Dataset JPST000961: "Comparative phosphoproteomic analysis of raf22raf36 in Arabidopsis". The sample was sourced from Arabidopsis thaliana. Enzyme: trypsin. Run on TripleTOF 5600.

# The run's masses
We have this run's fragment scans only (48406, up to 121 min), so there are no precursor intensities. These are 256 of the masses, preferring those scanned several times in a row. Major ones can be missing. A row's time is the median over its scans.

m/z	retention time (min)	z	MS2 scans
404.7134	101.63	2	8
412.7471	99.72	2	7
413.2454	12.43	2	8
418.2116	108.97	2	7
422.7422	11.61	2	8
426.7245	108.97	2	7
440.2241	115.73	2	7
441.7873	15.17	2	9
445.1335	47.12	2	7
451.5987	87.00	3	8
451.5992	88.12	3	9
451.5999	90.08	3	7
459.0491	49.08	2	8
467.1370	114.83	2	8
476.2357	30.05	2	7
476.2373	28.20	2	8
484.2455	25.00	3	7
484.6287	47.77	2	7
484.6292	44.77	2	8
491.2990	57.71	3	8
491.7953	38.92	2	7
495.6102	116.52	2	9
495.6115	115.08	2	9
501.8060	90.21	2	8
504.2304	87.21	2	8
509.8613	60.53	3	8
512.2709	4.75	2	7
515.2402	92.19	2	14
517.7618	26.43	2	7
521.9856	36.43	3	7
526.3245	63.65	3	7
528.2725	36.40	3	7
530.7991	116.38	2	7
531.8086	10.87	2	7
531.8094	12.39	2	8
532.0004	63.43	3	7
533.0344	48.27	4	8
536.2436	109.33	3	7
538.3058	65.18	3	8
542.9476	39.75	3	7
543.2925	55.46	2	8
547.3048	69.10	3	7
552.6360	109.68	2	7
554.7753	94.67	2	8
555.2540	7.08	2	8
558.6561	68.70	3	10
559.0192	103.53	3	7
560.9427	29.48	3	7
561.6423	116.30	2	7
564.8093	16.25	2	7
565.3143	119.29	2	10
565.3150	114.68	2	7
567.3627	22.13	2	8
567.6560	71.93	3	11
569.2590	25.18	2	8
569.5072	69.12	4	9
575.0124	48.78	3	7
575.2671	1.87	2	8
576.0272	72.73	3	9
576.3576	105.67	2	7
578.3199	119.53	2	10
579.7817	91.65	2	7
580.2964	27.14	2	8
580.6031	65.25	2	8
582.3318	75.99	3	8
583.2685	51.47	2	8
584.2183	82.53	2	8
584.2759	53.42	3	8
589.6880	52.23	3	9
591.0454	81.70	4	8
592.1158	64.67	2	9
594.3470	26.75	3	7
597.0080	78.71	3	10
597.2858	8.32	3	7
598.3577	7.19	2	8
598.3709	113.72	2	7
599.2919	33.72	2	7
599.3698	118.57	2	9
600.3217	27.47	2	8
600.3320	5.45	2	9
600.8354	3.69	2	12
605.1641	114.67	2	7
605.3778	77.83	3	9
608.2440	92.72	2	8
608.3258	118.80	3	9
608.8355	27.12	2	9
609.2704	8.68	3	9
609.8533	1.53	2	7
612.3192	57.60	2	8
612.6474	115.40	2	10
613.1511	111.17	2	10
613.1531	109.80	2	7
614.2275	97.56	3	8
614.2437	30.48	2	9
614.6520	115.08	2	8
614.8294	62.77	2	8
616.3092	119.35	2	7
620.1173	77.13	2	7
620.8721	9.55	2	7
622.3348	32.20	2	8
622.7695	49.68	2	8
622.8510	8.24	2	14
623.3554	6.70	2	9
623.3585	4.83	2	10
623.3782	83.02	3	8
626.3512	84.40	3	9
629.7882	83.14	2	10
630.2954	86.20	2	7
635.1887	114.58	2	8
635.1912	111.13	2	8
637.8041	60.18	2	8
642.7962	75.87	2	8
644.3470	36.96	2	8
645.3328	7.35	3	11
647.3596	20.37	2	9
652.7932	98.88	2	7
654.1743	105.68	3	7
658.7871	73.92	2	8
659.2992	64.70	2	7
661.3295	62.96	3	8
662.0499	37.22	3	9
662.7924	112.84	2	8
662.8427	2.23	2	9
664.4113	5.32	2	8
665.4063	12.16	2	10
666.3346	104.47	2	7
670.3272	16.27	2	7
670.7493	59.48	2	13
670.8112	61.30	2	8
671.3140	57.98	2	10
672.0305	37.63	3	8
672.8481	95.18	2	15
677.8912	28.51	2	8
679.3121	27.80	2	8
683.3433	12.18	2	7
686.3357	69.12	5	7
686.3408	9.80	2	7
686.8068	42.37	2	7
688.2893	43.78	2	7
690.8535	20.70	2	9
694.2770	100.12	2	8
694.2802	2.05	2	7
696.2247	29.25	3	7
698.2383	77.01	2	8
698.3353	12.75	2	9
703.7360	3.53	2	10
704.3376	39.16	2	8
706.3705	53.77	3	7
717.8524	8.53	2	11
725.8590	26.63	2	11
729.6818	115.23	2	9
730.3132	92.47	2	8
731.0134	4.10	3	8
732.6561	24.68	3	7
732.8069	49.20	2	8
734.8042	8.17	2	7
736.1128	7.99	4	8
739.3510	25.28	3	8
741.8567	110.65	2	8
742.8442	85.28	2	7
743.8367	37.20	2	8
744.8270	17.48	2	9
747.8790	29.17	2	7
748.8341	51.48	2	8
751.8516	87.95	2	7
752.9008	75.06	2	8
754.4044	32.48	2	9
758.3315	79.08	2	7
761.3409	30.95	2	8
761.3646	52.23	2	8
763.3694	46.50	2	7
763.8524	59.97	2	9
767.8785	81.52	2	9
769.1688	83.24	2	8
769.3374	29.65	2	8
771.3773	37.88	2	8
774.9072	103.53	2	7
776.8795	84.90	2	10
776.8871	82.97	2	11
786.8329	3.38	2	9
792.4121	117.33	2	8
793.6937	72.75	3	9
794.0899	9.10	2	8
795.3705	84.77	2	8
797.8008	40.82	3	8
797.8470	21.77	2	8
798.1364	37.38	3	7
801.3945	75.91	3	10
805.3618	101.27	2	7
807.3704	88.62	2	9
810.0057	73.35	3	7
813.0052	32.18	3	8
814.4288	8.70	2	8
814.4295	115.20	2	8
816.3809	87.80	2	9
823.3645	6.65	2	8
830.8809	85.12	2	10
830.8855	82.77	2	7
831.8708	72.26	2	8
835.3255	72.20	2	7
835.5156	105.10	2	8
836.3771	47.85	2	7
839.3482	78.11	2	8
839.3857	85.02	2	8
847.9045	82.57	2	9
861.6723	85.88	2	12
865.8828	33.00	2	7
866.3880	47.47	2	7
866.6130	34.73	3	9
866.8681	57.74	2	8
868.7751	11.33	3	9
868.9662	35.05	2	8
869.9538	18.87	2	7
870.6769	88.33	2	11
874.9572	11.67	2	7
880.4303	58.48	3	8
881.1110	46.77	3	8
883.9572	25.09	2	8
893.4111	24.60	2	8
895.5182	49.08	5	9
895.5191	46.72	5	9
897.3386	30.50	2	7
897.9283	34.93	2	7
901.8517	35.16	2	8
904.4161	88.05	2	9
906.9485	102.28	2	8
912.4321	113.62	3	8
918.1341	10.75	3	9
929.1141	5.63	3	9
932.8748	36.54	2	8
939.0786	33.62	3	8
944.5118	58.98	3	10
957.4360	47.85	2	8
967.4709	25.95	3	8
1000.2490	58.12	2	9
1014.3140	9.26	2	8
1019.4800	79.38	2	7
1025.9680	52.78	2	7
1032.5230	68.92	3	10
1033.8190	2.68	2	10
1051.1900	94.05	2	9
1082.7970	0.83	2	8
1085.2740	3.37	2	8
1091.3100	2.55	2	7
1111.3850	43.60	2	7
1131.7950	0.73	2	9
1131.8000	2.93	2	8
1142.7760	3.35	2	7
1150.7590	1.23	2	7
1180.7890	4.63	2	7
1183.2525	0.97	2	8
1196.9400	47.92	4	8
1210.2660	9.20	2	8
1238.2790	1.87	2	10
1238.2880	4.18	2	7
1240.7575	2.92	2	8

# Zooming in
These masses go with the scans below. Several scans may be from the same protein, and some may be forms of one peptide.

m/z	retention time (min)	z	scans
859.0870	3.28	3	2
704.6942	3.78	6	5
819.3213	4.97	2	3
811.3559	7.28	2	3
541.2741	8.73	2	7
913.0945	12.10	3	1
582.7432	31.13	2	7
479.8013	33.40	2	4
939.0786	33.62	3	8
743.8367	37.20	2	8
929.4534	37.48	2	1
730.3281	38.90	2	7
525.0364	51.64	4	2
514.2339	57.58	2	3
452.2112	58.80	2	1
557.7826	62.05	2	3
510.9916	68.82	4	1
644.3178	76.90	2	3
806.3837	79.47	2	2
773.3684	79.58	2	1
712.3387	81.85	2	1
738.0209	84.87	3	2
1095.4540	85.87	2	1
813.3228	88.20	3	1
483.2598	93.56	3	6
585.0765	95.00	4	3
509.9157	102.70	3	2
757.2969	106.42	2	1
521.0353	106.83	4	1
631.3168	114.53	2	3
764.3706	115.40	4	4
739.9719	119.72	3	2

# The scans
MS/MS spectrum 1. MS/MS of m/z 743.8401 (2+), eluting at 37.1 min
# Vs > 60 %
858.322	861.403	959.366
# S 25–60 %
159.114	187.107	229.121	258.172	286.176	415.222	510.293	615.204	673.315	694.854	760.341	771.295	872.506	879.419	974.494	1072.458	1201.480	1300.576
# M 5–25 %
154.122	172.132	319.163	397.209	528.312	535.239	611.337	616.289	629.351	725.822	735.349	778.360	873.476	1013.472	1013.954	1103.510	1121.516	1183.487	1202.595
Fragment annotation:
ion	m/z
y3+	319.163
y5+	615.204
y7+	771.295
y8+	858.322
y9+	959.366
y10+	1072.458
y11+	1201.480
y12+	1300.576
b2+	187.107
b3+	286.176
b4+	415.222
b5+	528.312
b6+	629.351
y6-H3PO4+	616.289
y7-H3PO4+	673.315
y8-H3PO4+	760.341
y9-H3PO4+	861.403
y10-H3PO4+	974.494
y11-H3PO4+	1103.510
y11-H2O+	1183.487
y12-H3PO4+	1202.595
b4-H2O+	397.209
b5-H2O+	510.293
b6-H2O+	611.337
a2+	159.114
precursor-H3PO4++	694.854
int. VE	229.121
Match: SVVELTSGVS[Phospho]EDGK, 0.99
Source protein: Oligouridylate-binding protein 1B (UBP1B, Q9LQI9)

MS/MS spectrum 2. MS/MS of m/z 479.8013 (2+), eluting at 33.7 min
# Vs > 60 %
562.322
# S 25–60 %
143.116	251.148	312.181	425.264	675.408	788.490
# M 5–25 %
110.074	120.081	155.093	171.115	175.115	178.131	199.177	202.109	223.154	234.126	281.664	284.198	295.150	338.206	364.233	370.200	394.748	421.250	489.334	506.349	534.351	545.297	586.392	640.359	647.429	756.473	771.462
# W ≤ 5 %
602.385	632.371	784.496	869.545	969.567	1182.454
Fragment annotation:
ion	m/z
y2+	312.181
y3+	425.264
y4+	562.322
y4++	281.664
y5+	675.408
y5++	338.206
y6+	788.490
y6++	394.748
b2+	171.115
b3+	284.198
b6+	647.429
b7+	784.496
y2-NH3+	295.150
y4-NH3+	545.297
y6-NH3+	771.462
a2+	143.116
int. LLH	364.233
immonium H	110.074
Match: GLLLHIHR, 0.99
Source protein: Ribulose bisphosphate carboxylase large chain (rbcL, O03042)

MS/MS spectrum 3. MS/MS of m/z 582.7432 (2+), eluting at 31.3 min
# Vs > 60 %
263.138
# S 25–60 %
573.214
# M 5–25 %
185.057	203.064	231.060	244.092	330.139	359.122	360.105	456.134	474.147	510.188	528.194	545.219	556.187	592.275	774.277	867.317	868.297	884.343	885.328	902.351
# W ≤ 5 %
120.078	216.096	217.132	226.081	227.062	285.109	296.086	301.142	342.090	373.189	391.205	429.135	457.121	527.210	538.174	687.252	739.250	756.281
Fragment annotation:
ion	m/z
y2+	263.138
y3+	391.205
y5+	592.275
b2+	231.060
b3+	360.105
b4+	474.147
b5+	573.214
b6+	687.252
b7+	774.277
b8+	902.351
y3-H2O+	373.189
b3-H2O+	342.090
b4-H2O+	456.134
b4-NH3+	457.121
b5-NH3+	556.187
b7-H2O+	756.281
b8-H2O+	884.343
b8-NH3+	885.328
a2+	203.064
a5+	545.219
int. SQ	216.096
int. EN-H2O	226.081
int. EN	244.092
int. NSQ	330.139
int. DEN	359.122
immonium F	120.078
Match: DDENVNSQPF, 0.99
Source protein: Ribulose bisphosphate carboxylase large chain (rbcL, O03042) (or a close relative)

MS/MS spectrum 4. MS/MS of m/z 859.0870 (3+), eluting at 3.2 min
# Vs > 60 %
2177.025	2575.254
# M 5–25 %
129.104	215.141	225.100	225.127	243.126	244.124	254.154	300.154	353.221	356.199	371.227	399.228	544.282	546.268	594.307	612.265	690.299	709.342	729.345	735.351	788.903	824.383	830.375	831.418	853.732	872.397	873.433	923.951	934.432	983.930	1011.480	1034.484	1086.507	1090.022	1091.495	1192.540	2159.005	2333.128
Fragment annotation:
ion	m/z
y3+	356.199
y5+	544.282
y7+	729.345
y10+	1034.484
y11+	1091.495
y11++	546.268
y12+	1192.540
y17++	934.432
y20+	2177.025
b3+	300.154
b4+	399.228
b16++	873.433
b17++	923.951
b22+	2333.128
y2-H2O+	225.100
y20-H2O+	2159.005
b2-H2O+	225.127
a2+	215.141
a4+	371.227
precursor+	2575.254
int. PIVM[Oxidation]H	594.307
Match: ELGVPIVM[Oxidation]HDYLTGGFTANTSLSH, 0.90
Source protein: Ribulose bisphosphate carboxylase large chain (rbcL, O03042)

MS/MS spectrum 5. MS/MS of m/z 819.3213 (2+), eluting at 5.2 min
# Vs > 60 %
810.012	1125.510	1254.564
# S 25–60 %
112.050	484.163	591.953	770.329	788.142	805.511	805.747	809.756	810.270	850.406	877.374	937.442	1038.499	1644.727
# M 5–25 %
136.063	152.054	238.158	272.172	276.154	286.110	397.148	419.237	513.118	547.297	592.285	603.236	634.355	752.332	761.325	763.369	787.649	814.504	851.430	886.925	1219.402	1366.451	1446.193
Fragment annotation:
ion	m/z
y2+	272.172
y3+	419.237
y5+	547.297
y7+	763.369
y8+	850.406
y9+	937.442
y10+	1038.499
y11+	1125.510
y12+	1254.564
b4+	513.118
b12+	1219.402
b13+	1366.451
b6-H3PO4+	603.236
precursor-H3PO4++	770.329
Match: S[Phospho]SEESTSSESGAFPR, 0.75 / SS[Phospho]EESTSSESGAFPR, 0.25
Positional isomers that this scan does not fully resolve.
Source protein: Phototropin-2 (PHOT2, P93025)

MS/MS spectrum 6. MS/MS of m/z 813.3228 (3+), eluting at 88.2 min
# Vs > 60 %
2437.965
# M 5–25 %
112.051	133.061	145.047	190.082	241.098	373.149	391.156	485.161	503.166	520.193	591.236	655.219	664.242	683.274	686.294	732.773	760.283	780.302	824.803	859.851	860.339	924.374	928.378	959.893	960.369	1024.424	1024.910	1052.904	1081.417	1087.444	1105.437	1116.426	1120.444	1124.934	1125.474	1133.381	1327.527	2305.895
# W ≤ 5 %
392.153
Fragment annotation:
ion	m/z
y1+	133.061
y2+	190.082
y5+	391.156
y6+	520.193
y7+	591.236
b8+	1105.437
b15++	824.803
b16++	860.339
b17++	924.374
b18++	959.893
b20++	1052.904
b21++	1081.417
b22++	1124.934
b23+	2305.895
y5-H2O+	373.149
y6-NH3+	503.166
b14-H2O++	780.302
b22-NH3++	1116.426
Match: KSPC[Glutathione]APSEGGEDGGAAQAEGGSGN, 0.35
Source protein: AT5G64130 protein (MHJ24.11, A8MS32), if the peptide is right

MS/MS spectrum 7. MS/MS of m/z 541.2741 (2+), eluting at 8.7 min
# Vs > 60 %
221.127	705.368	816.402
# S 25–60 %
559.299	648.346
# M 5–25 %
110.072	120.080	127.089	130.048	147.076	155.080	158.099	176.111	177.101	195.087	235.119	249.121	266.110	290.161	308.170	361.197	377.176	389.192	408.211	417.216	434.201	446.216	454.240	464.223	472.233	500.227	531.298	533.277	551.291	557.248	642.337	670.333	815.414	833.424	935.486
Fragment annotation:
ion	m/z
y1+	147.076
y4+	454.240
y5+	551.291
y6+	648.346
y7+	705.368
y8+	833.424
y8++	417.216
b2+	249.121
b3+	377.176
b4+	434.201
b9+	935.486
y1-NH3+	130.048
y8-NH3+	816.402
a2+	221.127
int. GP	155.080
int. HG	195.087
int. PH	235.119
int. HGI	308.170
int. GPPH	389.192
immonium H	110.072
immonium F	120.080
Match: TFQGPPHGIQ, 0.99
Source protein: Ribulose bisphosphate carboxylase large chain (rbcL, O03042)

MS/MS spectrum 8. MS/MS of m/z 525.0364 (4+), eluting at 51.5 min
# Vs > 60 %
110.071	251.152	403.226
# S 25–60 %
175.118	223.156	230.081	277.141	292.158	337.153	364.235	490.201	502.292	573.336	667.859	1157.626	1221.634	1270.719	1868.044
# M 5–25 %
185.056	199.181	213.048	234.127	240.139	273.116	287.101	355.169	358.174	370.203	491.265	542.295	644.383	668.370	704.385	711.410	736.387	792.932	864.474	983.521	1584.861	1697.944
Fragment annotation:
ion	m/z
y1+	175.118
y3+	403.226
y4+	502.292
y5+	573.336
y10+	1221.634
y11++	667.859
y12++	736.387
y12+++	491.265
y13+	1584.861
y13++	792.932
y14+	1697.944
y16+	1868.044
b2+	230.081
b3+	287.101
y2-NH3+	273.116
y8-CH4SO+	864.474
y10-CH4SO+	1157.626
y11-CH4SO+	1270.719
b2-NH3+	213.048
int. LH-CO	223.156
int. LH	251.152
int. LLH	364.235
immonium H	110.071
Match: DNGLLLHIHRAM[Oxidation]HAVIDR, 0.99
Source protein: Ribulose bisphosphate carboxylase large chain (rbcL, O03042)

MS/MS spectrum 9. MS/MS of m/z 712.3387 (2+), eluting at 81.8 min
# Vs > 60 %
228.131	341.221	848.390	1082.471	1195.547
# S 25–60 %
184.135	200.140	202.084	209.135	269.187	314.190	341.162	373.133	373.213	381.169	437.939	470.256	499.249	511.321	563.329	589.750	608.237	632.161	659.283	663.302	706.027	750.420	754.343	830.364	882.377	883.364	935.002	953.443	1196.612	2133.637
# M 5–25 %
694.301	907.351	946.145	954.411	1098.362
Fragment annotation: -
Match: not identified

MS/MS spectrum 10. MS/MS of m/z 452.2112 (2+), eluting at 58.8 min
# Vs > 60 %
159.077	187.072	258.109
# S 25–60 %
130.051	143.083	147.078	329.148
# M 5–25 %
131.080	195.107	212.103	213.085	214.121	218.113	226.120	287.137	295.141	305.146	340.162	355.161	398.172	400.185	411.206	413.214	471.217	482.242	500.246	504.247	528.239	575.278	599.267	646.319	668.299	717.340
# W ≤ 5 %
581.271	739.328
Fragment annotation:
ion	m/z
y1+	147.078
y2+	218.113
y3+	305.146
y6+	504.247
y7+	575.278
y8+	646.319
y9+	717.340
b2+	187.072
b3+	258.109
b4+	329.148
b5+	400.185
b6+	471.217
b7+	528.239
b8+	599.267
y1-NH3+	130.051
y3-H2O+	287.137
b8-H2O+	581.271
b9-H2O+	668.299
b10-H2O+	739.328
a2+	159.077
a7+	500.246
Match: DAAAAAGASAQ, 0.99
Source protein: Stress-induced protein KIN2 (KIN2, P31169)

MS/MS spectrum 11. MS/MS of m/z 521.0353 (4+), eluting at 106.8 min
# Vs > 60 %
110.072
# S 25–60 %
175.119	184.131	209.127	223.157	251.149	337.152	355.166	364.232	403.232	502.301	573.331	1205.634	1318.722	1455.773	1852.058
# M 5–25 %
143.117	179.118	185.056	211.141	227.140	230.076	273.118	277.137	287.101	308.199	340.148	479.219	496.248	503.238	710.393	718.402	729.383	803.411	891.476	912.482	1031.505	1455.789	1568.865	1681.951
Against scan 8, the neutral mass is about 16.00 Da lighter. Recurring here: scan 8's b2+, b3+, y1+, y3+, y4+ and y5+. Shifted by that mass: that scan's y10+ to 1205.634, y13+ to 1568.865, y14+ to 1681.951, y16+ to 1852.058.
Fragment annotation:
ion	m/z
y1+	175.119
y3+	403.232
y4+	502.301
y5+	573.331
y6+	710.393
y8+	912.482
y10+	1205.634
y11+	1318.722
y12+	1455.773
y13+	1568.865
y14+	1681.951
y16+	1852.058
b2+	230.076
b3+	287.101
y2-NH3+	273.118
b5-NH3+	496.248
int. AMH	340.148
immonium H	110.072
Match: DNGLLLHIHRAMHAVIDR, 0.99
Source protein: Ribulose bisphosphate carboxylase large chain (rbcL, O03042)

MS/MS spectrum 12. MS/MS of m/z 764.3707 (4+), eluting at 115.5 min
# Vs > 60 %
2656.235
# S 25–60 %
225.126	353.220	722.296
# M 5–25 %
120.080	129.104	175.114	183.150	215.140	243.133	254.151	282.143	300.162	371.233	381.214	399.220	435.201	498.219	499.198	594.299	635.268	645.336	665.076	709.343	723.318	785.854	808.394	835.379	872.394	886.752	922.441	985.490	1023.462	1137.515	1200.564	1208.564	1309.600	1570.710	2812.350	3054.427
Against scan 4, the neutral mass is about 479.21 Da heavier. The peaks in common include that scan's b4+. Moved by the same mass: that scan's y7+ to 1208.564 (y10+ here), y11+ to 1570.710 (y14+ here), y20+ to 2656.235 (y23+ here).
Fragment annotation:
ion	m/z
y3+	498.219
y4+	635.268
y5+	722.296
y6+	835.379
y8+	1023.462
y9+	1137.515
y10+	1208.564
y11+	1309.600
y14+	1570.710
y14++	785.854
y23+	2656.235
y25+	2812.350
b2+	243.133
b4+	399.220
b2-H2O+	225.126
b3-H2O+	282.143
b4-H2O+	381.214
a2+	215.140
precursor+	3054.427
int. GVP	254.151
int. VM[Oxidation]HD	499.198
immonium F	120.080
Match: ELGVPIVM[Oxidation]HDYLTGGFTANTSLSHYC[Carbamidomethyl]R, 0.90
Source protein: Ribulose bisphosphate carboxylase large chain (rbcL, O03042)

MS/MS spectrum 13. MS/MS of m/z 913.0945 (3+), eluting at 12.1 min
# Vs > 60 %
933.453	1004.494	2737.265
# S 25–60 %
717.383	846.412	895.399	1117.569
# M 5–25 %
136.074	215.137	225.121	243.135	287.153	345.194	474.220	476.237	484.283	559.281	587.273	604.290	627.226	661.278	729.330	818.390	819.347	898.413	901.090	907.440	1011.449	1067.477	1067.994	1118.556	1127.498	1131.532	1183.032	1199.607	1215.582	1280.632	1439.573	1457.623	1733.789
Fragment annotation:
ion	m/z
y4+	476.237
y5+	604.290
y6+	717.383
y7+	846.412
y8+	933.453
y9+	1004.494
y10+	1117.569
y10++	559.281
y11+	1280.632
y19++	1127.498
b2+	243.135
b4+	484.283
b12+	1457.623
b14+	1733.789
b18++	1067.477
b19++	1131.532
y5-NH3+	587.273
y20-NH3++	1183.032
b2-H2O+	225.121
b14-H3PO4++	818.390
a2+	215.137
precursor+	2737.265
immonium Y	136.074
Match: EILQS[Phospho]ESFKEEGYLASELQEAEK, 0.45 / EILQSES[Phospho]FKEEGYLASELQEAEK, 0.40
Positional isomers that this scan does not fully resolve.
Source protein: Patellin-2 (PATL2, Q56ZI2)

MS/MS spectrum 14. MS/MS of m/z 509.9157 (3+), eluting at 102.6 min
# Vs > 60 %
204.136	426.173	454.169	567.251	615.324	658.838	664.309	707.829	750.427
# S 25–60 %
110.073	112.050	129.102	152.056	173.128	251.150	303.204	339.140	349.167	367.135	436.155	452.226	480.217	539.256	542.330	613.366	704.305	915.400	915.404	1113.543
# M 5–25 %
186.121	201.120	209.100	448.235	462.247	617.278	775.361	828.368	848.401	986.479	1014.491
Fragment annotation:
ion	m/z
y2+	204.136
y3+	303.204
y8+	848.401
y13++	664.309
y14++	707.829
b2+	201.120
b6+	567.251
y1-H2O+	129.102
y2-H2O+	186.121
y6-H3PO4+	542.330
y7-H3PO4+	613.366
y8-H3PO4+	750.427
y13-H3PO4++	615.324
y14-H3PO4++	658.838
a2+	173.128
a6+	539.256
int. HI	251.150
int. GGDH	367.135
immonium H	110.073
Match: LSGGDHIHAGT[Phospho]VVGK, 0.99
Source protein: Ribulose bisphosphate carboxylase large chain (rbcL, O03042)

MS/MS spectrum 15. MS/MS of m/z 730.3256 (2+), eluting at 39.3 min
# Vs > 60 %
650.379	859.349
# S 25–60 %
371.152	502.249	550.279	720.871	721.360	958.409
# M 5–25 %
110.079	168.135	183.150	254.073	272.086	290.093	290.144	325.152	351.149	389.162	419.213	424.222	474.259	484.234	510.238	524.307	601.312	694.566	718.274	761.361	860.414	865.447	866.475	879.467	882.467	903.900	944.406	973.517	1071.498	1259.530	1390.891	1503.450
Fragment annotation:
ion	m/z
y3+	419.213
y7+	859.349
y8+	958.409
y9+	1071.498
b3+	290.093
b4+	389.162
b5+	502.249
b6+	601.312
y7-H3PO4+	761.361
y8-H3PO4+	860.414
y9-H3PO4+	973.517
b3-H2O+	272.086
b4-H2O+	371.152
b5-H2O+	484.234
a5+	474.259
Match: DSSVLVSVSS[Phospho]PM[Oxidation]R, 0.70 / DSSVLVSVS[Phospho]SPM[Oxidation]R, 0.20
Positional isomers that this scan does not fully resolve.
Source protein: DUF7081 domain-containing protein (At3g22520, A0A5S9XF08)

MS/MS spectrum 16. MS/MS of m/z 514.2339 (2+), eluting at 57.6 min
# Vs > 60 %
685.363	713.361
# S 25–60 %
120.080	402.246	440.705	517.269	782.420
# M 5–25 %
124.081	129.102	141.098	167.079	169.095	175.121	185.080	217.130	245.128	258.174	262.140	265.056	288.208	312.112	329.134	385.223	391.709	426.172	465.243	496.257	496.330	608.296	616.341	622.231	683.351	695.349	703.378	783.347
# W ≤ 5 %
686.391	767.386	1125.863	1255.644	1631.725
Fragment annotation:
ion	m/z
y1+	175.121
y2+	288.208
y3+	402.246
y4+	517.269
y5+	616.341
y6+	783.347
y7++	440.705
b2+	245.128
y3-NH3+	385.223
y6-H3PO4+	685.363
y7-H3PO4+	782.420
y7-H3PO4++	391.709
a2+	217.130
precursor-H3PO4++	465.243
immonium F	120.080
Match: FPS[Phospho]VDNIR, 0.99
Source protein: Protein transport protein SEC16A homolog (MAG5, Q9FGK9)

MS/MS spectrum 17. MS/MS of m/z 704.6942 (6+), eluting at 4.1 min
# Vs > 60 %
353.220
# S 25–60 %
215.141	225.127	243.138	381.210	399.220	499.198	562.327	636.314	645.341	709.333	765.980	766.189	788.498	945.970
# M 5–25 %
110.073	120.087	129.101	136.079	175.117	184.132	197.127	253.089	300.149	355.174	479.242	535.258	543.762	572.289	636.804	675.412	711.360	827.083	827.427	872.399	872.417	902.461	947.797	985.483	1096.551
Against scan 2, the neutral mass is about 3264.53 Da heavier. Shared peaks include scan 2's y4+, y5+ and y6+.
Fragment annotation:
ion	m/z
y1+	175.117
y4+	562.327
y5+	675.412
y6+	788.498
y14++	902.461
y15++	945.970
y18++	1096.551
b2+	243.138
b4+	399.220
b2-H2O+	225.127
b4-H2O+	381.210
a2+	215.141
int. VM[Oxidation]HD	499.198
int. PIVM[Oxidation]HD	709.333
immonium H	110.073
Match: ELGVPIVM[Oxidation]HDYLTGGFTANTSLSHYC[Carbamidomethyl]RDNGLLLHIHR, 0.90
Source protein: Ribulose bisphosphate carboxylase large chain (rbcL, O03042)

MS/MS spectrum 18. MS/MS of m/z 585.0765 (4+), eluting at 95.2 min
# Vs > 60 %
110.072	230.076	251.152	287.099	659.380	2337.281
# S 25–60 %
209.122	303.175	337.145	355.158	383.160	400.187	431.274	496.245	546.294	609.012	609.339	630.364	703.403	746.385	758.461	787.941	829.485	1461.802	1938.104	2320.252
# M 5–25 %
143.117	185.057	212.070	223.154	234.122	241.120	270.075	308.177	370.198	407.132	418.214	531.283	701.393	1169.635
Relative to scan 11, the neutral mass is about 256.16 Da heavier. Shared peaks include that scan's b2+ and b3+. Shifted by that mass: that scan's y1+ to 431.274 (y3+ here), y4+ to 758.461 (y6+ here), y5+ to 829.485 (y7+ here), y10+ to 1461.802 (y12+ here), y14+ to 1938.104 (y16+ here).
Fragment annotation:
ion	m/z
y3+	431.274
y4+	546.294
y5+	659.380
y6+	758.461
y7+	829.485
y12+	1461.802
y13++	787.941
y15+++	609.012
y16+	1938.104
y18+++	703.403
b2+	230.076
b3+	287.099
b4+	400.187
b10+	1169.635
b2-H2O+	212.070
b3-NH3+	270.075
b4-NH3+	383.160
b5-NH3+	496.245
b7-NH3+	746.385
precursor+	2337.281
int. LH-CO	223.154
int. LH	251.152
immonium H	110.072
Match: DNGLLLHIHRAMHAVIDRQK, 0.99
Source protein: Ribulose bisphosphate carboxylase large chain (rbcL, O03042)

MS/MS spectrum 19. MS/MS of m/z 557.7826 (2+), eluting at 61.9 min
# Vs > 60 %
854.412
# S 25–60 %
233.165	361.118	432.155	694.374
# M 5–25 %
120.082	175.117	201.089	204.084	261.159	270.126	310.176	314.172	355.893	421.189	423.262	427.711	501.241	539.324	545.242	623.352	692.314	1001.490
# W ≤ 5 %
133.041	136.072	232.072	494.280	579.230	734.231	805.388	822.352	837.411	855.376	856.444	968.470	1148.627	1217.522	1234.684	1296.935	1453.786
Fragment annotation:
ion	m/z
y2+	310.176
y3+	423.262
y5+	623.352
y6+	694.374
y7+	854.412
y7++	427.711
y8+	1001.490
y8++	501.241
b2+	261.159
b3+	421.189
b6+	692.314
b7+	805.388
b8+	968.470
a2+	233.165
int. AE	201.089
int. EAI	314.172
int. C[Carbamidomethyl]AE	361.118
int. C[Carbamidomethyl]AEA	432.155
immonium F	120.082
Match: LFC[Carbamidomethyl]AEAIYK, 0.99
Source protein: Ribulose bisphosphate carboxylase large chain (rbcL, O03042)

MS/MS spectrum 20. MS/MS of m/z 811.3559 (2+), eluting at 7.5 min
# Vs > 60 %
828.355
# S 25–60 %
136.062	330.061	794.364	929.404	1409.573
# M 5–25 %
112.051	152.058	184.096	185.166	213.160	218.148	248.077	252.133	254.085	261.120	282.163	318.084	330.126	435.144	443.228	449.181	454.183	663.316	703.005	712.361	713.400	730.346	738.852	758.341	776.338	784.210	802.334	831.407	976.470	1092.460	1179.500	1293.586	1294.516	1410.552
Fragment annotation:
ion	m/z
y2+	218.148
y8+	828.355
y9+	929.404
y10+	1092.460
y11+	1179.500
y12+	1294.516
y13+	1409.573
b2+	213.160
b7+	794.364
y9-H3PO4+	831.407
b7-H2O+	776.338
a2+	185.166
precursor-H2O++	802.334
Match: LVDDSYTPTASSS[Phospho]AK, 0.40 / LVDDSYTPTAS[Phospho]SSAK, 0.25 / LVDDSYTPTASS[Phospho]SAK, 0.25 / LVDDSYTPT[Phospho]ASSSAK, 0.10
Positional isomers that this scan does not fully resolve.
Source protein: Protein transport protein SEC16A homolog (MAG5, Q9FGK9)

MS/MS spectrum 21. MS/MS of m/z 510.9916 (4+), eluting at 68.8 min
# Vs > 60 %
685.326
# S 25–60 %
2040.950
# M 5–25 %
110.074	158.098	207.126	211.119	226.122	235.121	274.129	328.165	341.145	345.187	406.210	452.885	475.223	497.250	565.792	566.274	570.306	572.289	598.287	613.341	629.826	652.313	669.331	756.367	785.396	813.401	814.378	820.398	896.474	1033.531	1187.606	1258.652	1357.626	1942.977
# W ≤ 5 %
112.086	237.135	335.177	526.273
Fragment annotation:
ion	m/z
y4+	406.210
y10++	566.274
y13+++	452.885
b3+	345.187
b5+	570.306
b6+	685.326
b7+	756.367
b8+	813.401
y5-H3PO4+	475.223
y6-H3PO4+	572.289
y7-H3PO4+	669.331
y7-H3PO4++	335.177
y9-H3PO4+	896.474
y10-H3PO4+	1033.531
y11-H3PO4++	565.792
y12-H3PO4+	1187.606
y13-H3PO4+	1258.652
y13-H3PO4++	629.826
b3-NH3+	328.165
a8+	785.396
precursor+	2040.950
int. PH-CO	207.126
int. PQ	226.122
int. PH	235.121
int. RPQD	497.250
immonium H	110.074
Match: STRPQDAGPHARPPS[Phospho]SSGR, 0.90 / STRPQDAGPHARPPSSS[Phospho]GR, 0.05 / STRPQDAGPHARPPSS[Phospho]SGR, 0.05
Positional isomers that this scan does not fully resolve.
Source protein: Protein MODIFIER OF SNC1 1 (MOS1, Q9SB63)

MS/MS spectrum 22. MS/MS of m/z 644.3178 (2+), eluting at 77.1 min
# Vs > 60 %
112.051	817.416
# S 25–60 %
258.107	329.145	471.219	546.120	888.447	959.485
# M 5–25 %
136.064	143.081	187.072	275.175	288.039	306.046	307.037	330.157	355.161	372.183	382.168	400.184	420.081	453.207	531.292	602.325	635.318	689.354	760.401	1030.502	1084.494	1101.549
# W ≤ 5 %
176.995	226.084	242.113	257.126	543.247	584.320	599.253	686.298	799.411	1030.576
Compared with scan 10, the neutral mass is about 384.21 Da heavier. Shared peaks include that scan's b2+, b3+, b4+, b5+ and b6+. Shifted by that mass: scan 10's y1+ to 531.292 (y5+ here), y2+ to 602.325 (y6+ here), y3+ to 689.354 (y7+ here), y6+ to 888.447 (y10+ here), y7+ to 959.485 (y11+ here).
Fragment annotation:
ion	m/z
y3+	275.175
y5+	531.292
y6+	602.325
y7+	689.354
y8+	760.401
y9+	817.416
y10+	888.447
y11+	959.485
y13+	1101.549
b2+	187.072
b3+	258.107
b4+	329.145
b5+	400.184
b6+	471.219
b9+	686.298
b13+	1084.494
y8-NH3++	372.183
y9-H2O+	799.411
b5-H2O+	382.168
b6-H2O+	453.207
precursor-H2O++	635.318
int. AA	143.081
int. QQ	257.126
Match: DAAAAAGASAQQAGK, 0.99
Source protein: Stress-induced protein KIN2 (KIN2, P31169)

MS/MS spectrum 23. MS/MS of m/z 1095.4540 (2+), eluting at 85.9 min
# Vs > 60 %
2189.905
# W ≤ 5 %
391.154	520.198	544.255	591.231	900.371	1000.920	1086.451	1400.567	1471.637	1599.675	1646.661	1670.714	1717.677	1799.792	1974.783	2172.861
Fragment annotation:
ion	m/z
y5+	391.154
y6+	520.198
y7+	591.231
y19+	1646.661
y20+	1717.677
y22+	1974.783
b5+	544.255
b15+	1400.567
b16+	1471.637
b17+	1599.675
b18+	1670.714
b19++	900.371
b22++	1000.920
precursor-H2O++	1086.451
precursor+	2189.905
Match: KSPC[Carbamidomethyl]APSEGGEDGGAAQAEGGSGN, 0.90
Source protein: AT5G64130 protein (MHJ24.11, A8MS32)

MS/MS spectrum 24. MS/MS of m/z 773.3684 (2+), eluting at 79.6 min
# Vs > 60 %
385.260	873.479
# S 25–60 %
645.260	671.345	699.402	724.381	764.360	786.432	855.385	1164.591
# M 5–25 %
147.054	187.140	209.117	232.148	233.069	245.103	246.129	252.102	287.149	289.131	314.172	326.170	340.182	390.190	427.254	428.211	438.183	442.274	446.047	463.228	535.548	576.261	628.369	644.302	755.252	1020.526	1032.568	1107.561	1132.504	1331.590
Fragment annotation:
ion	m/z
y3+	385.260
y6+	628.369
y7+	699.402
y8+	786.432
y9+	873.479
y10+	1020.526
y11+	1107.561
y12+	1164.591
b5-H3PO4+	428.211
precursor-H3PO4++	724.381
precursor-H2O++	764.360
Match: T[Phospho]LSGSFSSAGSVPIR, 0.75 / TLS[Phospho]GSFSSAGSVPIR, 0.25
Positional isomers that this scan does not fully resolve.
Source protein: AIG1-type G domain-containing protein (AXX17_At4g18510, A0A178V183)

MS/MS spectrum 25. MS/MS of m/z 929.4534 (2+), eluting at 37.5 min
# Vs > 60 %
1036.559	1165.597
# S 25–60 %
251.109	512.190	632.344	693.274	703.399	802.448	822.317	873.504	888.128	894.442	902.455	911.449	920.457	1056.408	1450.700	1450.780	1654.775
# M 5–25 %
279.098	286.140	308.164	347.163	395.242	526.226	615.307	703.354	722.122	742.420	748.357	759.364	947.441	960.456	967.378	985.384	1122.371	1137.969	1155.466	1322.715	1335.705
Fragment annotation:
ion	m/z
y7+	703.399
y9+	873.504
y10+	1036.559
y11+	1165.597
y13+	1335.705
b2+	279.098
b6+	693.274
b7+	822.317
b8+	985.384
b9+	1056.408
b10+	1155.466
b15+	1654.775
b8-H2O+	967.378
int. DGL	286.140
Match: DYEDGLEYAVAESVIGK, 0.90
Source protein: Signal recognition particle 43 kDa protein, chloroplastic (CAO, O22265)

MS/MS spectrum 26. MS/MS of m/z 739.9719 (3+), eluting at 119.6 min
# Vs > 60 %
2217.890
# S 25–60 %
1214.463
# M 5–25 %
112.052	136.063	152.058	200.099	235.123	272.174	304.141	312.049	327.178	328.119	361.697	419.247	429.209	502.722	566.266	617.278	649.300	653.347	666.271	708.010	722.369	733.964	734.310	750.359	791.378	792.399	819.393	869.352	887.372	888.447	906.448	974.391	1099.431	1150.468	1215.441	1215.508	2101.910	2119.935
Fragment annotation:
ion	m/z
y2+	272.174
y3+	419.247
y5+	653.347
y5++	327.178
y8++	502.722
y11++	666.271
y17++	974.391
b6+	429.209
b7+	566.266
b10+	887.372
b12+	1099.431
b13+	1214.463
y6-H3PO4+	722.369
y6-H3PO4++	361.697
y8-H3PO4+	906.448
y11-H3PO4++	617.278
b8-CH4SO+	649.300
b10-H2O+	869.352
b13-CH4SO+	1150.468
precursor-H2O+++	733.964
precursor-NH3+++	734.310
precursor+	2217.890
Match: GAAASAHM[Oxidation]SSPDDPSS[Phospho]PHFPR, 0.95
Source protein: Uncharacterized protein F15G16.80 (F15G16.80, Q9M369)

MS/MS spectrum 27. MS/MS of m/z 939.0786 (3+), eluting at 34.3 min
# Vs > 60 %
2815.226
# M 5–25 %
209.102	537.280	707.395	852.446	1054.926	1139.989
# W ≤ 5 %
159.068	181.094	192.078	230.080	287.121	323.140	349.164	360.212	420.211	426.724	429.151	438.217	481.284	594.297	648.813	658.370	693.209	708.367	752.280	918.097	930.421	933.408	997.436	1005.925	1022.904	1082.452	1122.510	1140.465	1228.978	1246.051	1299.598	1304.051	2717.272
Fragment annotation:
ion	m/z
y7+	658.370
y9+	852.446
y9++	426.724
y20++	1054.926
y22++	1139.989
y26++	1304.051
b2+	209.102
b5+	438.217
b6+	537.280
b7+	594.297
b8+	707.395
y20-H3PO4++	1005.925
b4-H2O+	349.164
precursor-NH3+++	933.408
precursor+	2815.226
Match: AHGTAVGLPSEDDM[Oxidation]GNS[Phospho]EVGHNALGAGR, 0.55 / AHGTAVGLPS[Phospho]EDDM[Oxidation]GNSEVGHNALGAGR, 0.35
Positional isomers that this scan does not fully resolve.
Source protein: 2,3-bisphosphoglycerate-independent phosphoglycerate mutase 1 (PGM1, O04499) (or a close relative)

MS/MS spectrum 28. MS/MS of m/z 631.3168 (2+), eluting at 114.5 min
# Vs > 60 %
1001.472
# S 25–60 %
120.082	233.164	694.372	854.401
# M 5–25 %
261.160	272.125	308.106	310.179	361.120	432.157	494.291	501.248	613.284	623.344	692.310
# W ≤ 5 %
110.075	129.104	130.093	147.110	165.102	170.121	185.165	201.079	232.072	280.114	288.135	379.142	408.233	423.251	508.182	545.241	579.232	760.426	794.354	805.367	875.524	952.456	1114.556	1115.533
Compared with scan 19, the neutral mass is about 147.07 Da heavier. The peaks in common include that scan's y2+, y5+, y6+, y7+, y8+ and y8++. Moved by the same mass: that scan's b2+ to 408.233 (b3+ here), b7+ to 952.456 (b8+ here), b8+ to 1115.533 (b9+ here).
Fragment annotation:
ion	m/z
y1+	147.110
y2+	310.179
y4+	494.291
y5+	623.344
y6+	694.372
y7+	854.401
y8+	1001.472
y8++	501.248
y9+	1114.556
b2+	261.160
b3+	408.233
b8+	952.456
b9+	1115.533
a2+	233.164
int. C[Carbamidomethyl]A	232.072
int. AEA	272.125
int. FC[Carbamidomethyl]	308.106
int. FC[Carbamidomethyl]A	379.142
int. FC[Carbamidomethyl]AE	508.182
immonium F	120.082
Match: FLFC[Carbamidomethyl]AEAIYK, 0.99
Source protein: Ribulose bisphosphate carboxylase large chain (rbcL, O03042)

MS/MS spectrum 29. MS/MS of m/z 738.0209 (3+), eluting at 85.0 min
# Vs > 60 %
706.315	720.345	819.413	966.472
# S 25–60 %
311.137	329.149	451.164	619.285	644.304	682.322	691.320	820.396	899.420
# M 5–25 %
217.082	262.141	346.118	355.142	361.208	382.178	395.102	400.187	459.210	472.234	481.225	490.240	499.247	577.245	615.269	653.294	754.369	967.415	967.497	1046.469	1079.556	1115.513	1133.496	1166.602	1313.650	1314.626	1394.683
Fragment annotation:
ion	m/z
y2+	262.141
y3+	361.208
y4+	490.240
y5+	619.285
y6+	706.315
y7+	819.413
y8+	966.472
y9+	1079.556
y10+	1166.602
y11+	1313.650
b3+	329.149
b4+	400.187
b5+	499.247
b9+	899.420
b10+	1046.469
b11+	1133.496
y4-H2O+	472.234
b3-H2O+	311.137
b4-H2O+	382.178
b11-H2O+	1115.513
int. SE	217.082
int. ISEE	459.210
Match: EAQAVADDVFSLFISEEVDK, 0.90
Source protein: ATP synthase gamma chain 1, chloroplastic (ATPC1, Q01908)

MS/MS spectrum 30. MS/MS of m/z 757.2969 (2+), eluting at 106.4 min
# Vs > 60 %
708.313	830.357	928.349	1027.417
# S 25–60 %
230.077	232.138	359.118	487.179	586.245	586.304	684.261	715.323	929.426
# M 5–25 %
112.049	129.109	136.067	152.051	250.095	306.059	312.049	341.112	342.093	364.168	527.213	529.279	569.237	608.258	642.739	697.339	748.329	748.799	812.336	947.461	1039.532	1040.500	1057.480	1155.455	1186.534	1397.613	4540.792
Fragment annotation:
ion	m/z
y2+	232.138
y6+	684.261
y8+	928.349
y9+	1027.417
y10+	1155.455
b2+	230.077
b3+	359.118
b4+	487.179
b5+	586.245
y5-H3PO4+	529.279
y6-H3PO4+	586.304
y7-H3PO4+	715.323
y8-H3PO4+	830.357
y9-H3PO4+	929.426
y10-H3PO4+	1057.480
y10-H2O++	569.237
y11-H3PO4+	1186.534
b3-H2O+	341.112
b3-NH3+	342.093
precursor-H3PO4++	708.313
Match: NDEQVDEGS[Phospho]LDGR, 0.99
Source protein: E3 ubiquitin-protein ligase UPL2 (UPL2, Q8H0T4)

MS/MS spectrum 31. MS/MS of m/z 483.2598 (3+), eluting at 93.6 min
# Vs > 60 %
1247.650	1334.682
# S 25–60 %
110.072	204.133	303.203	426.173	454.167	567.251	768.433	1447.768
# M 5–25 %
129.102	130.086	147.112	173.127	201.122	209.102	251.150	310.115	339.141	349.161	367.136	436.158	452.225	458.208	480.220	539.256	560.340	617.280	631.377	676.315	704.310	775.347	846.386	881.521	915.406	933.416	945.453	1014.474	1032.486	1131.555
Compared with scan 14, this peptide measures about 79.97 Da lighter. Recurring here: that scan's b2+, b6+, y2+ and y3+. Shifted by that mass: that scan's y8+ to 768.433.
Fragment annotation:
ion	m/z
y1+	147.112
y2+	204.133
y3+	303.203
y6+	560.340
y7+	631.377
y8+	768.433
y9+	881.521
y13+	1247.650
y14+	1334.682
b2+	201.122
b6+	567.251
b10+	945.453
y1-H2O+	129.102
y1-NH3+	130.086
a2+	173.127
a6+	539.256
precursor+	1447.768
int. HA	209.102
int. HI	251.150
int. GDH	310.115
int. GGDH	367.136
immonium H	110.072
Match: LSGGDHIHAGTVVGK, 0.99
Source protein: Ribulose bisphosphate carboxylase large chain (rbcL, O03042)

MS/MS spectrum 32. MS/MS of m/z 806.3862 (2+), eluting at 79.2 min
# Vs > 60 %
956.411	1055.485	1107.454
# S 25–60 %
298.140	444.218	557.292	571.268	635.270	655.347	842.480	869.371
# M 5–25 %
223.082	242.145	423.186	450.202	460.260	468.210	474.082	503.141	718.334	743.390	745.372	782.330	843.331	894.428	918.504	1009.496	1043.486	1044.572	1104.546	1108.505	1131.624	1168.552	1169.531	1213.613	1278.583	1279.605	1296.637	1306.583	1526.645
Fragment annotation:
ion	m/z
y3+	423.186
y5+	635.270
y6+	782.330
y7+	869.371
y8+	956.411
y9+	1055.485
y10+	1168.552
y11+	1296.637
b5+	557.292
b7+	743.390
y5-CH4SO+	571.268
y6-CH4SO+	718.334
y11-H2O+	1278.583
y11-NH3+	1279.605
b3-H2O+	298.140
Match: DSIQIVSSFPDM[Oxidation]EK, 0.99
Source protein: Trigger factor-like protein TIG, Chloroplastic (TIG, Q8S9L5)

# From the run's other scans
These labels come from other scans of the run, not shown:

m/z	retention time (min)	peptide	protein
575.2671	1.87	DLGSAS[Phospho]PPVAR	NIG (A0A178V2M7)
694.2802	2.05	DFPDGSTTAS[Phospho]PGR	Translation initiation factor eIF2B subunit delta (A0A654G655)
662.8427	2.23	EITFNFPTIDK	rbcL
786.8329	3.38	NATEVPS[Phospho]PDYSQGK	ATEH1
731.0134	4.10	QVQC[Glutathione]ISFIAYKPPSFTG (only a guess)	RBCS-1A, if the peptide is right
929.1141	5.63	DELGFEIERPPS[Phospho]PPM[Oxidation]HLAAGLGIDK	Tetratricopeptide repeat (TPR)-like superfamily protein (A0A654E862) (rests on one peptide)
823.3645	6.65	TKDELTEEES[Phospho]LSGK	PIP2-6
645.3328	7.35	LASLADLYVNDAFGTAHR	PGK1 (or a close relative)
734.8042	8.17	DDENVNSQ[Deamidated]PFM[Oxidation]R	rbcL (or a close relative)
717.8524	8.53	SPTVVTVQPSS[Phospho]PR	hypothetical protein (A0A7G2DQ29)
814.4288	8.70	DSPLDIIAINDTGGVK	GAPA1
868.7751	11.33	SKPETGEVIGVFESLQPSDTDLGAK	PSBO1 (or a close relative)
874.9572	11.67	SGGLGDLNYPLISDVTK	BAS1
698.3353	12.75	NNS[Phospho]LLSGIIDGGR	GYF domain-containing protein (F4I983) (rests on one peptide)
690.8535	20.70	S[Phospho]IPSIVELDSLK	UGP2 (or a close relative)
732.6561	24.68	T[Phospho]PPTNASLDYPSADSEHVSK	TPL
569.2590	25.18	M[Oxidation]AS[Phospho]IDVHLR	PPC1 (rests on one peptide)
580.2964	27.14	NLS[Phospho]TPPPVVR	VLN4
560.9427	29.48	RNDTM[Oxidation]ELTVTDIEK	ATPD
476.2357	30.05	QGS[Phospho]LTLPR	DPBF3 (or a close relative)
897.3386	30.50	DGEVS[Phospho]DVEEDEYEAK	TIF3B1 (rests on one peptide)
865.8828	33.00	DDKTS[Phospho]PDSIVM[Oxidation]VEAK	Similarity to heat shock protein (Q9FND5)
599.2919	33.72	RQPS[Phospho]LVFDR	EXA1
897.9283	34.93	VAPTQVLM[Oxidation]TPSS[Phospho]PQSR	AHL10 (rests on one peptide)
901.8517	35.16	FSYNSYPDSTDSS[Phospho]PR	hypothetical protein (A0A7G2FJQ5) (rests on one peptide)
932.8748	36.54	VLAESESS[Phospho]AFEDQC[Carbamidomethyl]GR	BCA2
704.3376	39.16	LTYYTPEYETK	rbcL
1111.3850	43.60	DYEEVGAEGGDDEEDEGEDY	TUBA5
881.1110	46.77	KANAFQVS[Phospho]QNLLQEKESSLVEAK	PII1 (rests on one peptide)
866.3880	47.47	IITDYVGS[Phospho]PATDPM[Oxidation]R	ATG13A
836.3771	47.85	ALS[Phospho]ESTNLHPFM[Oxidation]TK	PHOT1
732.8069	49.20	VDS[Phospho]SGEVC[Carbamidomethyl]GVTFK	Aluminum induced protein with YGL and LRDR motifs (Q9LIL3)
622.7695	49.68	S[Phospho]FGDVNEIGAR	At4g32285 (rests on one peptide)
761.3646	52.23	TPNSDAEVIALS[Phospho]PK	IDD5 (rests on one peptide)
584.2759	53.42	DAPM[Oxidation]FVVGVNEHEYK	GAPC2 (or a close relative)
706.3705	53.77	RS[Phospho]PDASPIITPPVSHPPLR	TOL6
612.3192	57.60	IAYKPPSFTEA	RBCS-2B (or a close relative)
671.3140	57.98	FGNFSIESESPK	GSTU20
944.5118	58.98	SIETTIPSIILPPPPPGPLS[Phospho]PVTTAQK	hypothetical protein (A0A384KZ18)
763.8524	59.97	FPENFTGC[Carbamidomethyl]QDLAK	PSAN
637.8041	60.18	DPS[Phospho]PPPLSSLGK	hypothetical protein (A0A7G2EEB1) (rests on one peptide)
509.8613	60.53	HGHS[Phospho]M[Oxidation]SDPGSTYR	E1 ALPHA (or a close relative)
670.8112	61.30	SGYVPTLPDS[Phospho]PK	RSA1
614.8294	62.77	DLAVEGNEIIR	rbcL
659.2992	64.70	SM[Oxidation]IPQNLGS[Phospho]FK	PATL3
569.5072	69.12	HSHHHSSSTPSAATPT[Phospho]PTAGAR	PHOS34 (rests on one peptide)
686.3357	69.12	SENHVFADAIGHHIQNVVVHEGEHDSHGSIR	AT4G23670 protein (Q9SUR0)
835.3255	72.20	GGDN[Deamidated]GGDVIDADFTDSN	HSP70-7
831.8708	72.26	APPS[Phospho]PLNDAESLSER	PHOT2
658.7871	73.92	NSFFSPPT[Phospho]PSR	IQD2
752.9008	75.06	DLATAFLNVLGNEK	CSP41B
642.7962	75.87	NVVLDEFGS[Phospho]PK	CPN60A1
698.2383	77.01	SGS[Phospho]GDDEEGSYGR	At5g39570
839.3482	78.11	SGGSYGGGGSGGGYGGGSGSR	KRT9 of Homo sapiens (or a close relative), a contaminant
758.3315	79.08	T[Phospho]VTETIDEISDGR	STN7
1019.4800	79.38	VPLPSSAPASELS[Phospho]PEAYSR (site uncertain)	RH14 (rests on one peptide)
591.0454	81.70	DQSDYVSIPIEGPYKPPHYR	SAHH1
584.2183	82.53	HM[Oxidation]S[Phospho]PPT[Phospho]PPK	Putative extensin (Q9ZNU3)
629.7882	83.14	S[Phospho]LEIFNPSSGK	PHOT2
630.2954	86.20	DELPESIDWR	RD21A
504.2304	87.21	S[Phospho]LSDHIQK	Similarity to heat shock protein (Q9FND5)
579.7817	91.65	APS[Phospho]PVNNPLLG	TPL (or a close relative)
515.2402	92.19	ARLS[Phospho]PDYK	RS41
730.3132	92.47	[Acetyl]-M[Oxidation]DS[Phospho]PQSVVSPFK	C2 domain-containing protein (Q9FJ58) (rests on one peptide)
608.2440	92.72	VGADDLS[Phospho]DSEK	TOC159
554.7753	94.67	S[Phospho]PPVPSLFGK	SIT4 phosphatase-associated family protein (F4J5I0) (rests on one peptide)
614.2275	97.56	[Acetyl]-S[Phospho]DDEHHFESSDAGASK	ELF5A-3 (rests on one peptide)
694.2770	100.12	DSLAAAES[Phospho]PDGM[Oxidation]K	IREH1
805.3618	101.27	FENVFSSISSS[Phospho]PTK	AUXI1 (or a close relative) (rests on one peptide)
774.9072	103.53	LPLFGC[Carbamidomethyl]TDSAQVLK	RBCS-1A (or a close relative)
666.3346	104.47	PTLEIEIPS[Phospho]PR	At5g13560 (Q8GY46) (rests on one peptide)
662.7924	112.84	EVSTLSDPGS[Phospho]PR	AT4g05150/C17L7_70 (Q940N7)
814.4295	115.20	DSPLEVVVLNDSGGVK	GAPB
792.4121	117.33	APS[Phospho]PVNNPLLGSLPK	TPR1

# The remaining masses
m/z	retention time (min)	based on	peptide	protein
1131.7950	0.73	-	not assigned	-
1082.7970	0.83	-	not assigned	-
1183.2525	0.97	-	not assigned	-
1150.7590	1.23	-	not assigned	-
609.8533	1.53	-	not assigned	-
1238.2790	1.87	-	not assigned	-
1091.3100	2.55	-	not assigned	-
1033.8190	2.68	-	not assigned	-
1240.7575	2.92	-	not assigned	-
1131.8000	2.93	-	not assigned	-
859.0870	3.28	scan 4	ELGVPIVM[Oxidation]HDYLTGGFTANTSLSH	rbcL
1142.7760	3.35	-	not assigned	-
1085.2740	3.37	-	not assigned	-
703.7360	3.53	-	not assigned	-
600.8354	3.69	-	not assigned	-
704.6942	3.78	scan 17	ELGVPIVM[Oxidation]HDYLTGGFTANTSLSHYC[Carbamidomethyl]RDNGLLLHIHR	rbcL
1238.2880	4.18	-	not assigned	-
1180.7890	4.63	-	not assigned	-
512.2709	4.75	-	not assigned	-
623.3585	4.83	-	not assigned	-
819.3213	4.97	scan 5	S[Phospho]SEESTSSESGAFPR (site uncertain)	PHOT2
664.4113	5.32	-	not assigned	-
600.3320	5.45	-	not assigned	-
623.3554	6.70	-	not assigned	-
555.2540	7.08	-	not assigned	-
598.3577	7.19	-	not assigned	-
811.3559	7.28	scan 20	LVDDSYTPTASSS[Phospho]AK (site uncertain)	MAG5
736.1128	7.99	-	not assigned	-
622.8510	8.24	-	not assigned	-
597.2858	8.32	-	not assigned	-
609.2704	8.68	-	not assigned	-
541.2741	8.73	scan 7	TFQGPPHGIQ	rbcL
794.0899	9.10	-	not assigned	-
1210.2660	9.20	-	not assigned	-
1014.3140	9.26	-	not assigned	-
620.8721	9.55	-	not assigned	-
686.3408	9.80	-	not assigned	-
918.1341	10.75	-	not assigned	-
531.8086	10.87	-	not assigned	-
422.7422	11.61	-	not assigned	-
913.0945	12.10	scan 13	EILQS[Phospho]ESFKEEGYLASELQEAEK (site uncertain)	PATL2
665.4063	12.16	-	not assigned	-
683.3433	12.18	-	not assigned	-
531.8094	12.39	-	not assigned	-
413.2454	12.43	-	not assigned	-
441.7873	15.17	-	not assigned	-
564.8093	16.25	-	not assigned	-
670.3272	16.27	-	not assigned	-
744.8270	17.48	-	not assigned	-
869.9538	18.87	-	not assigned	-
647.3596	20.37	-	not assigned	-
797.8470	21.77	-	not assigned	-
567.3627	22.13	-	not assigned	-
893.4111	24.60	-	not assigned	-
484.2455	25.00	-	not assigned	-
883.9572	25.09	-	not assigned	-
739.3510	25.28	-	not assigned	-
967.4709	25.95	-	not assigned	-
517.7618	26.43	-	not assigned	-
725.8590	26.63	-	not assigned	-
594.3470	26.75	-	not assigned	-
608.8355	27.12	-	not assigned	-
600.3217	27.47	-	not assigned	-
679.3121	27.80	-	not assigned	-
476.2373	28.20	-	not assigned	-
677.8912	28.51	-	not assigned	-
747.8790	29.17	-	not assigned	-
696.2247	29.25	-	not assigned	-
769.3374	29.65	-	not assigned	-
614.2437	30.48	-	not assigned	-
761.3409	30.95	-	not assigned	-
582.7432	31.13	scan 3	DDENVNSQPF	rbcL (or a close relative)
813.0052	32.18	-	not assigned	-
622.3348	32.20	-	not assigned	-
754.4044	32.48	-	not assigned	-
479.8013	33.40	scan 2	GLLLHIHR	rbcL
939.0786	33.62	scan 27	AHGTAVGLPSEDDM[Oxidation]GNS[Phospho]EVGHNALGAGR (site uncertain)	PGM1 (or a close relative)
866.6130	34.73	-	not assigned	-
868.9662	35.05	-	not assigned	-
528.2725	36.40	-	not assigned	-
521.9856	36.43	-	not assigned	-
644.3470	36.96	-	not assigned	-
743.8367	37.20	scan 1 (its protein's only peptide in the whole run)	SVVELTSGVS[Phospho]EDGK	UBP1B (rests on one peptide)
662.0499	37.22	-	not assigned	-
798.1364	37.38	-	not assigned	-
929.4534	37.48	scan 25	DYEDGLEYAVAESVIGK	CAO
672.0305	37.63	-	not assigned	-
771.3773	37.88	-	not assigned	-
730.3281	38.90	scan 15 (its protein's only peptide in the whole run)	DSSVLVSVSS[Phospho]PM[Oxidation]R (site uncertain)	DUF7081 domain-containing protein (A0A5S9XF08) (rests on one peptide)
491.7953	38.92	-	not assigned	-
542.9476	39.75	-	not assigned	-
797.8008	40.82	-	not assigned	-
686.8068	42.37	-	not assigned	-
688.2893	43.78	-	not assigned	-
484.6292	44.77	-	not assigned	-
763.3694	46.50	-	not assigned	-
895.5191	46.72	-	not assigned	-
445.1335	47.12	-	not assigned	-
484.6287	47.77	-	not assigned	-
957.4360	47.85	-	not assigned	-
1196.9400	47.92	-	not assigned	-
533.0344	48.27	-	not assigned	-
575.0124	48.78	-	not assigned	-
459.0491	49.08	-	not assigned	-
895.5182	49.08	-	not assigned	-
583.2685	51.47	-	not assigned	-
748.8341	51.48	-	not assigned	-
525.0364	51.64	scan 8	DNGLLLHIHRAM[Oxidation]HAVIDR	rbcL
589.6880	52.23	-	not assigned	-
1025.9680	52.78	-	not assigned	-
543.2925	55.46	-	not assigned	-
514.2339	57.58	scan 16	FPS[Phospho]VDNIR	MAG5
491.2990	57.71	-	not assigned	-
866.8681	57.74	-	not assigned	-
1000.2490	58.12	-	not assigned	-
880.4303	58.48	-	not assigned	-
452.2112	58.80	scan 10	DAAAAAGASAQ	KIN2
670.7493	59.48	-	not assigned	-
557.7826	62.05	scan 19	LFC[Carbamidomethyl]AEAIYK	rbcL
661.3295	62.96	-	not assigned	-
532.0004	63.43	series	probably an ethoxylated polymer, in a series 44.026 Da apart in neutral mass	-
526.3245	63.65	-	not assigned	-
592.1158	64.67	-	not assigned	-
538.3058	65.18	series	probably an ethoxylated polymer, in a series 44.026 Da apart in neutral mass	-
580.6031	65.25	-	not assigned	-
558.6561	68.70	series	probably an ethoxylated polymer, in a series 44.026 Da apart in neutral mass	-
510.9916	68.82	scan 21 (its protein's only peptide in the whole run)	STRPQDAGPHARPPS[Phospho]SSGR (site uncertain)	MOS1 (rests on one peptide)
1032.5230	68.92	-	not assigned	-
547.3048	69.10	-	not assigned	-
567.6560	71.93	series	probably an ethoxylated polymer, in a series 44.026 Da apart in neutral mass	-
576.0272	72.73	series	probably an ethoxylated polymer, in a series 44.026 Da apart in neutral mass	-
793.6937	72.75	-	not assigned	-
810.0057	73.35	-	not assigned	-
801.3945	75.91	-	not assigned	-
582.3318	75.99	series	probably an ethoxylated polymer, in a series 44.026 Da apart in neutral mass	-
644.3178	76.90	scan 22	DAAAAAGASAQQAGK	KIN2
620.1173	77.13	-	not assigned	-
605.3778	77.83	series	probably an ethoxylated polymer, in a series 44.026 Da apart in neutral mass	-
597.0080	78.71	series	probably an ethoxylated polymer, in a series 44.026 Da apart in neutral mass	-
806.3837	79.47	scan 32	DSIQIVSSFPDM[Oxidation]EK	TIG
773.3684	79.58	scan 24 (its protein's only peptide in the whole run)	T[Phospho]LSGSFSSAGSVPIR (site uncertain)	AIG1-type G domain-containing protein (A0A178V183) (rests on one peptide)
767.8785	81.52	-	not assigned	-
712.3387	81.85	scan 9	not assigned	-
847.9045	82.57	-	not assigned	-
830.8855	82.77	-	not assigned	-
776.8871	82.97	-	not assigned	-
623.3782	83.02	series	probably an ethoxylated polymer, in a series 44.026 Da apart in neutral mass	-
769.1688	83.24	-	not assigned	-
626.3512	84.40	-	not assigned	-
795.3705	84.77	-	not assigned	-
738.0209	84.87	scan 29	EAQAVADDVFSLFISEEVDK	ATPC1
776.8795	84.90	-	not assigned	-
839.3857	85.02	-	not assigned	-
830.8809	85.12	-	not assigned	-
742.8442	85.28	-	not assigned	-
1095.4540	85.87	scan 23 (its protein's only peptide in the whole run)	KSPC[Carbamidomethyl]APSEGGEDGGAAQAEGGSGN	MHJ24.11 (rests on one peptide)
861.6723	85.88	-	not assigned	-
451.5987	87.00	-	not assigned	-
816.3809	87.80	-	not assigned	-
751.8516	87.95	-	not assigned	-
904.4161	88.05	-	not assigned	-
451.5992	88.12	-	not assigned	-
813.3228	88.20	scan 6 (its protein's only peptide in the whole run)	KSPC[Glutathione]APSEGGEDGGAAQAEGGSGN (only a guess)	MHJ24.11, if the peptide is right (rests on one peptide)
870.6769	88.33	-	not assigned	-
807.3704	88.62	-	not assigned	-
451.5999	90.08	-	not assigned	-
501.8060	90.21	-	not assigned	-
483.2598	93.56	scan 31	LSGGDHIHAGTVVGK	rbcL
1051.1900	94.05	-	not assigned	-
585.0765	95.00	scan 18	DNGLLLHIHRAMHAVIDRQK	rbcL
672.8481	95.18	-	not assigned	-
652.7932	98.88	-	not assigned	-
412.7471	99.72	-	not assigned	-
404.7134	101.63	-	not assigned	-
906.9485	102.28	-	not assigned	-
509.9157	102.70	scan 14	LSGGDHIHAGT[Phospho]VVGK	rbcL
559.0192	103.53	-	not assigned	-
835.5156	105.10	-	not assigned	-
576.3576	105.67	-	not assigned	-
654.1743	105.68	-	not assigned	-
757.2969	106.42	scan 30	NDEQVDEGS[Phospho]LDGR	UPL2
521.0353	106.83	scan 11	DNGLLLHIHRAMHAVIDR	rbcL
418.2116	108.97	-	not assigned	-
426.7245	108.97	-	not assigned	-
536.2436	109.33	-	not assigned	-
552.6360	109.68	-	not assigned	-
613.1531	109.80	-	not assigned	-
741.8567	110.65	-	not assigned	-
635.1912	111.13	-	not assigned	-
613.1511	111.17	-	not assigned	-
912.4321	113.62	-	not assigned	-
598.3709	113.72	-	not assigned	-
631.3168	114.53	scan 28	FLFC[Carbamidomethyl]AEAIYK	rbcL
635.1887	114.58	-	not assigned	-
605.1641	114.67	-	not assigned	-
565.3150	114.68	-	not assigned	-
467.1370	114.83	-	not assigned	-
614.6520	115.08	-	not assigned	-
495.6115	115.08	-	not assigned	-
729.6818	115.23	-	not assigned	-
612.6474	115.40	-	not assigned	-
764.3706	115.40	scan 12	ELGVPIVM[Oxidation]HDYLTGGFTANTSLSHYC[Carbamidomethyl]R	rbcL
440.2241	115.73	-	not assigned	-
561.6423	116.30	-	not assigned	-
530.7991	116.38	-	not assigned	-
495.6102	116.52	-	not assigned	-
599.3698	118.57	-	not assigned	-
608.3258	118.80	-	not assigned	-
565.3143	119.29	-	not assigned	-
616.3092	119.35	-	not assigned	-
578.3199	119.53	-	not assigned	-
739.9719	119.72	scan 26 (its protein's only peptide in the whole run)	GAAASAHM[Oxidation]SSPDDPSS[Phospho]PHFPR	F15G16.80 (rests on one peptide)

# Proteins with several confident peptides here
- Scans 2, 3, 4, 7, 8, 11, 12, 14, 17, 18, 19, 28 and 31: 11 peptides of Ribulose bisphosphate carboxylase large chain (rbcL, O03042). These scans cover residues 147-156, 202-211, 218-227, 259-305 and 320-334 of its 479 residues. 1 of the peptides could also come from a close relative.
- Scans 10 and 22: 2 peptides of Stress-induced protein KIN2 (KIN2, P31169). These scans cover residues 31-45 of its 66 residues.
- Scans 16 and 20: 2 peptides of Protein transport protein SEC16A homolog (MAG5, Q9FGK9). These scans cover residues 21-35 and 1281-1288 of its 1350 residues.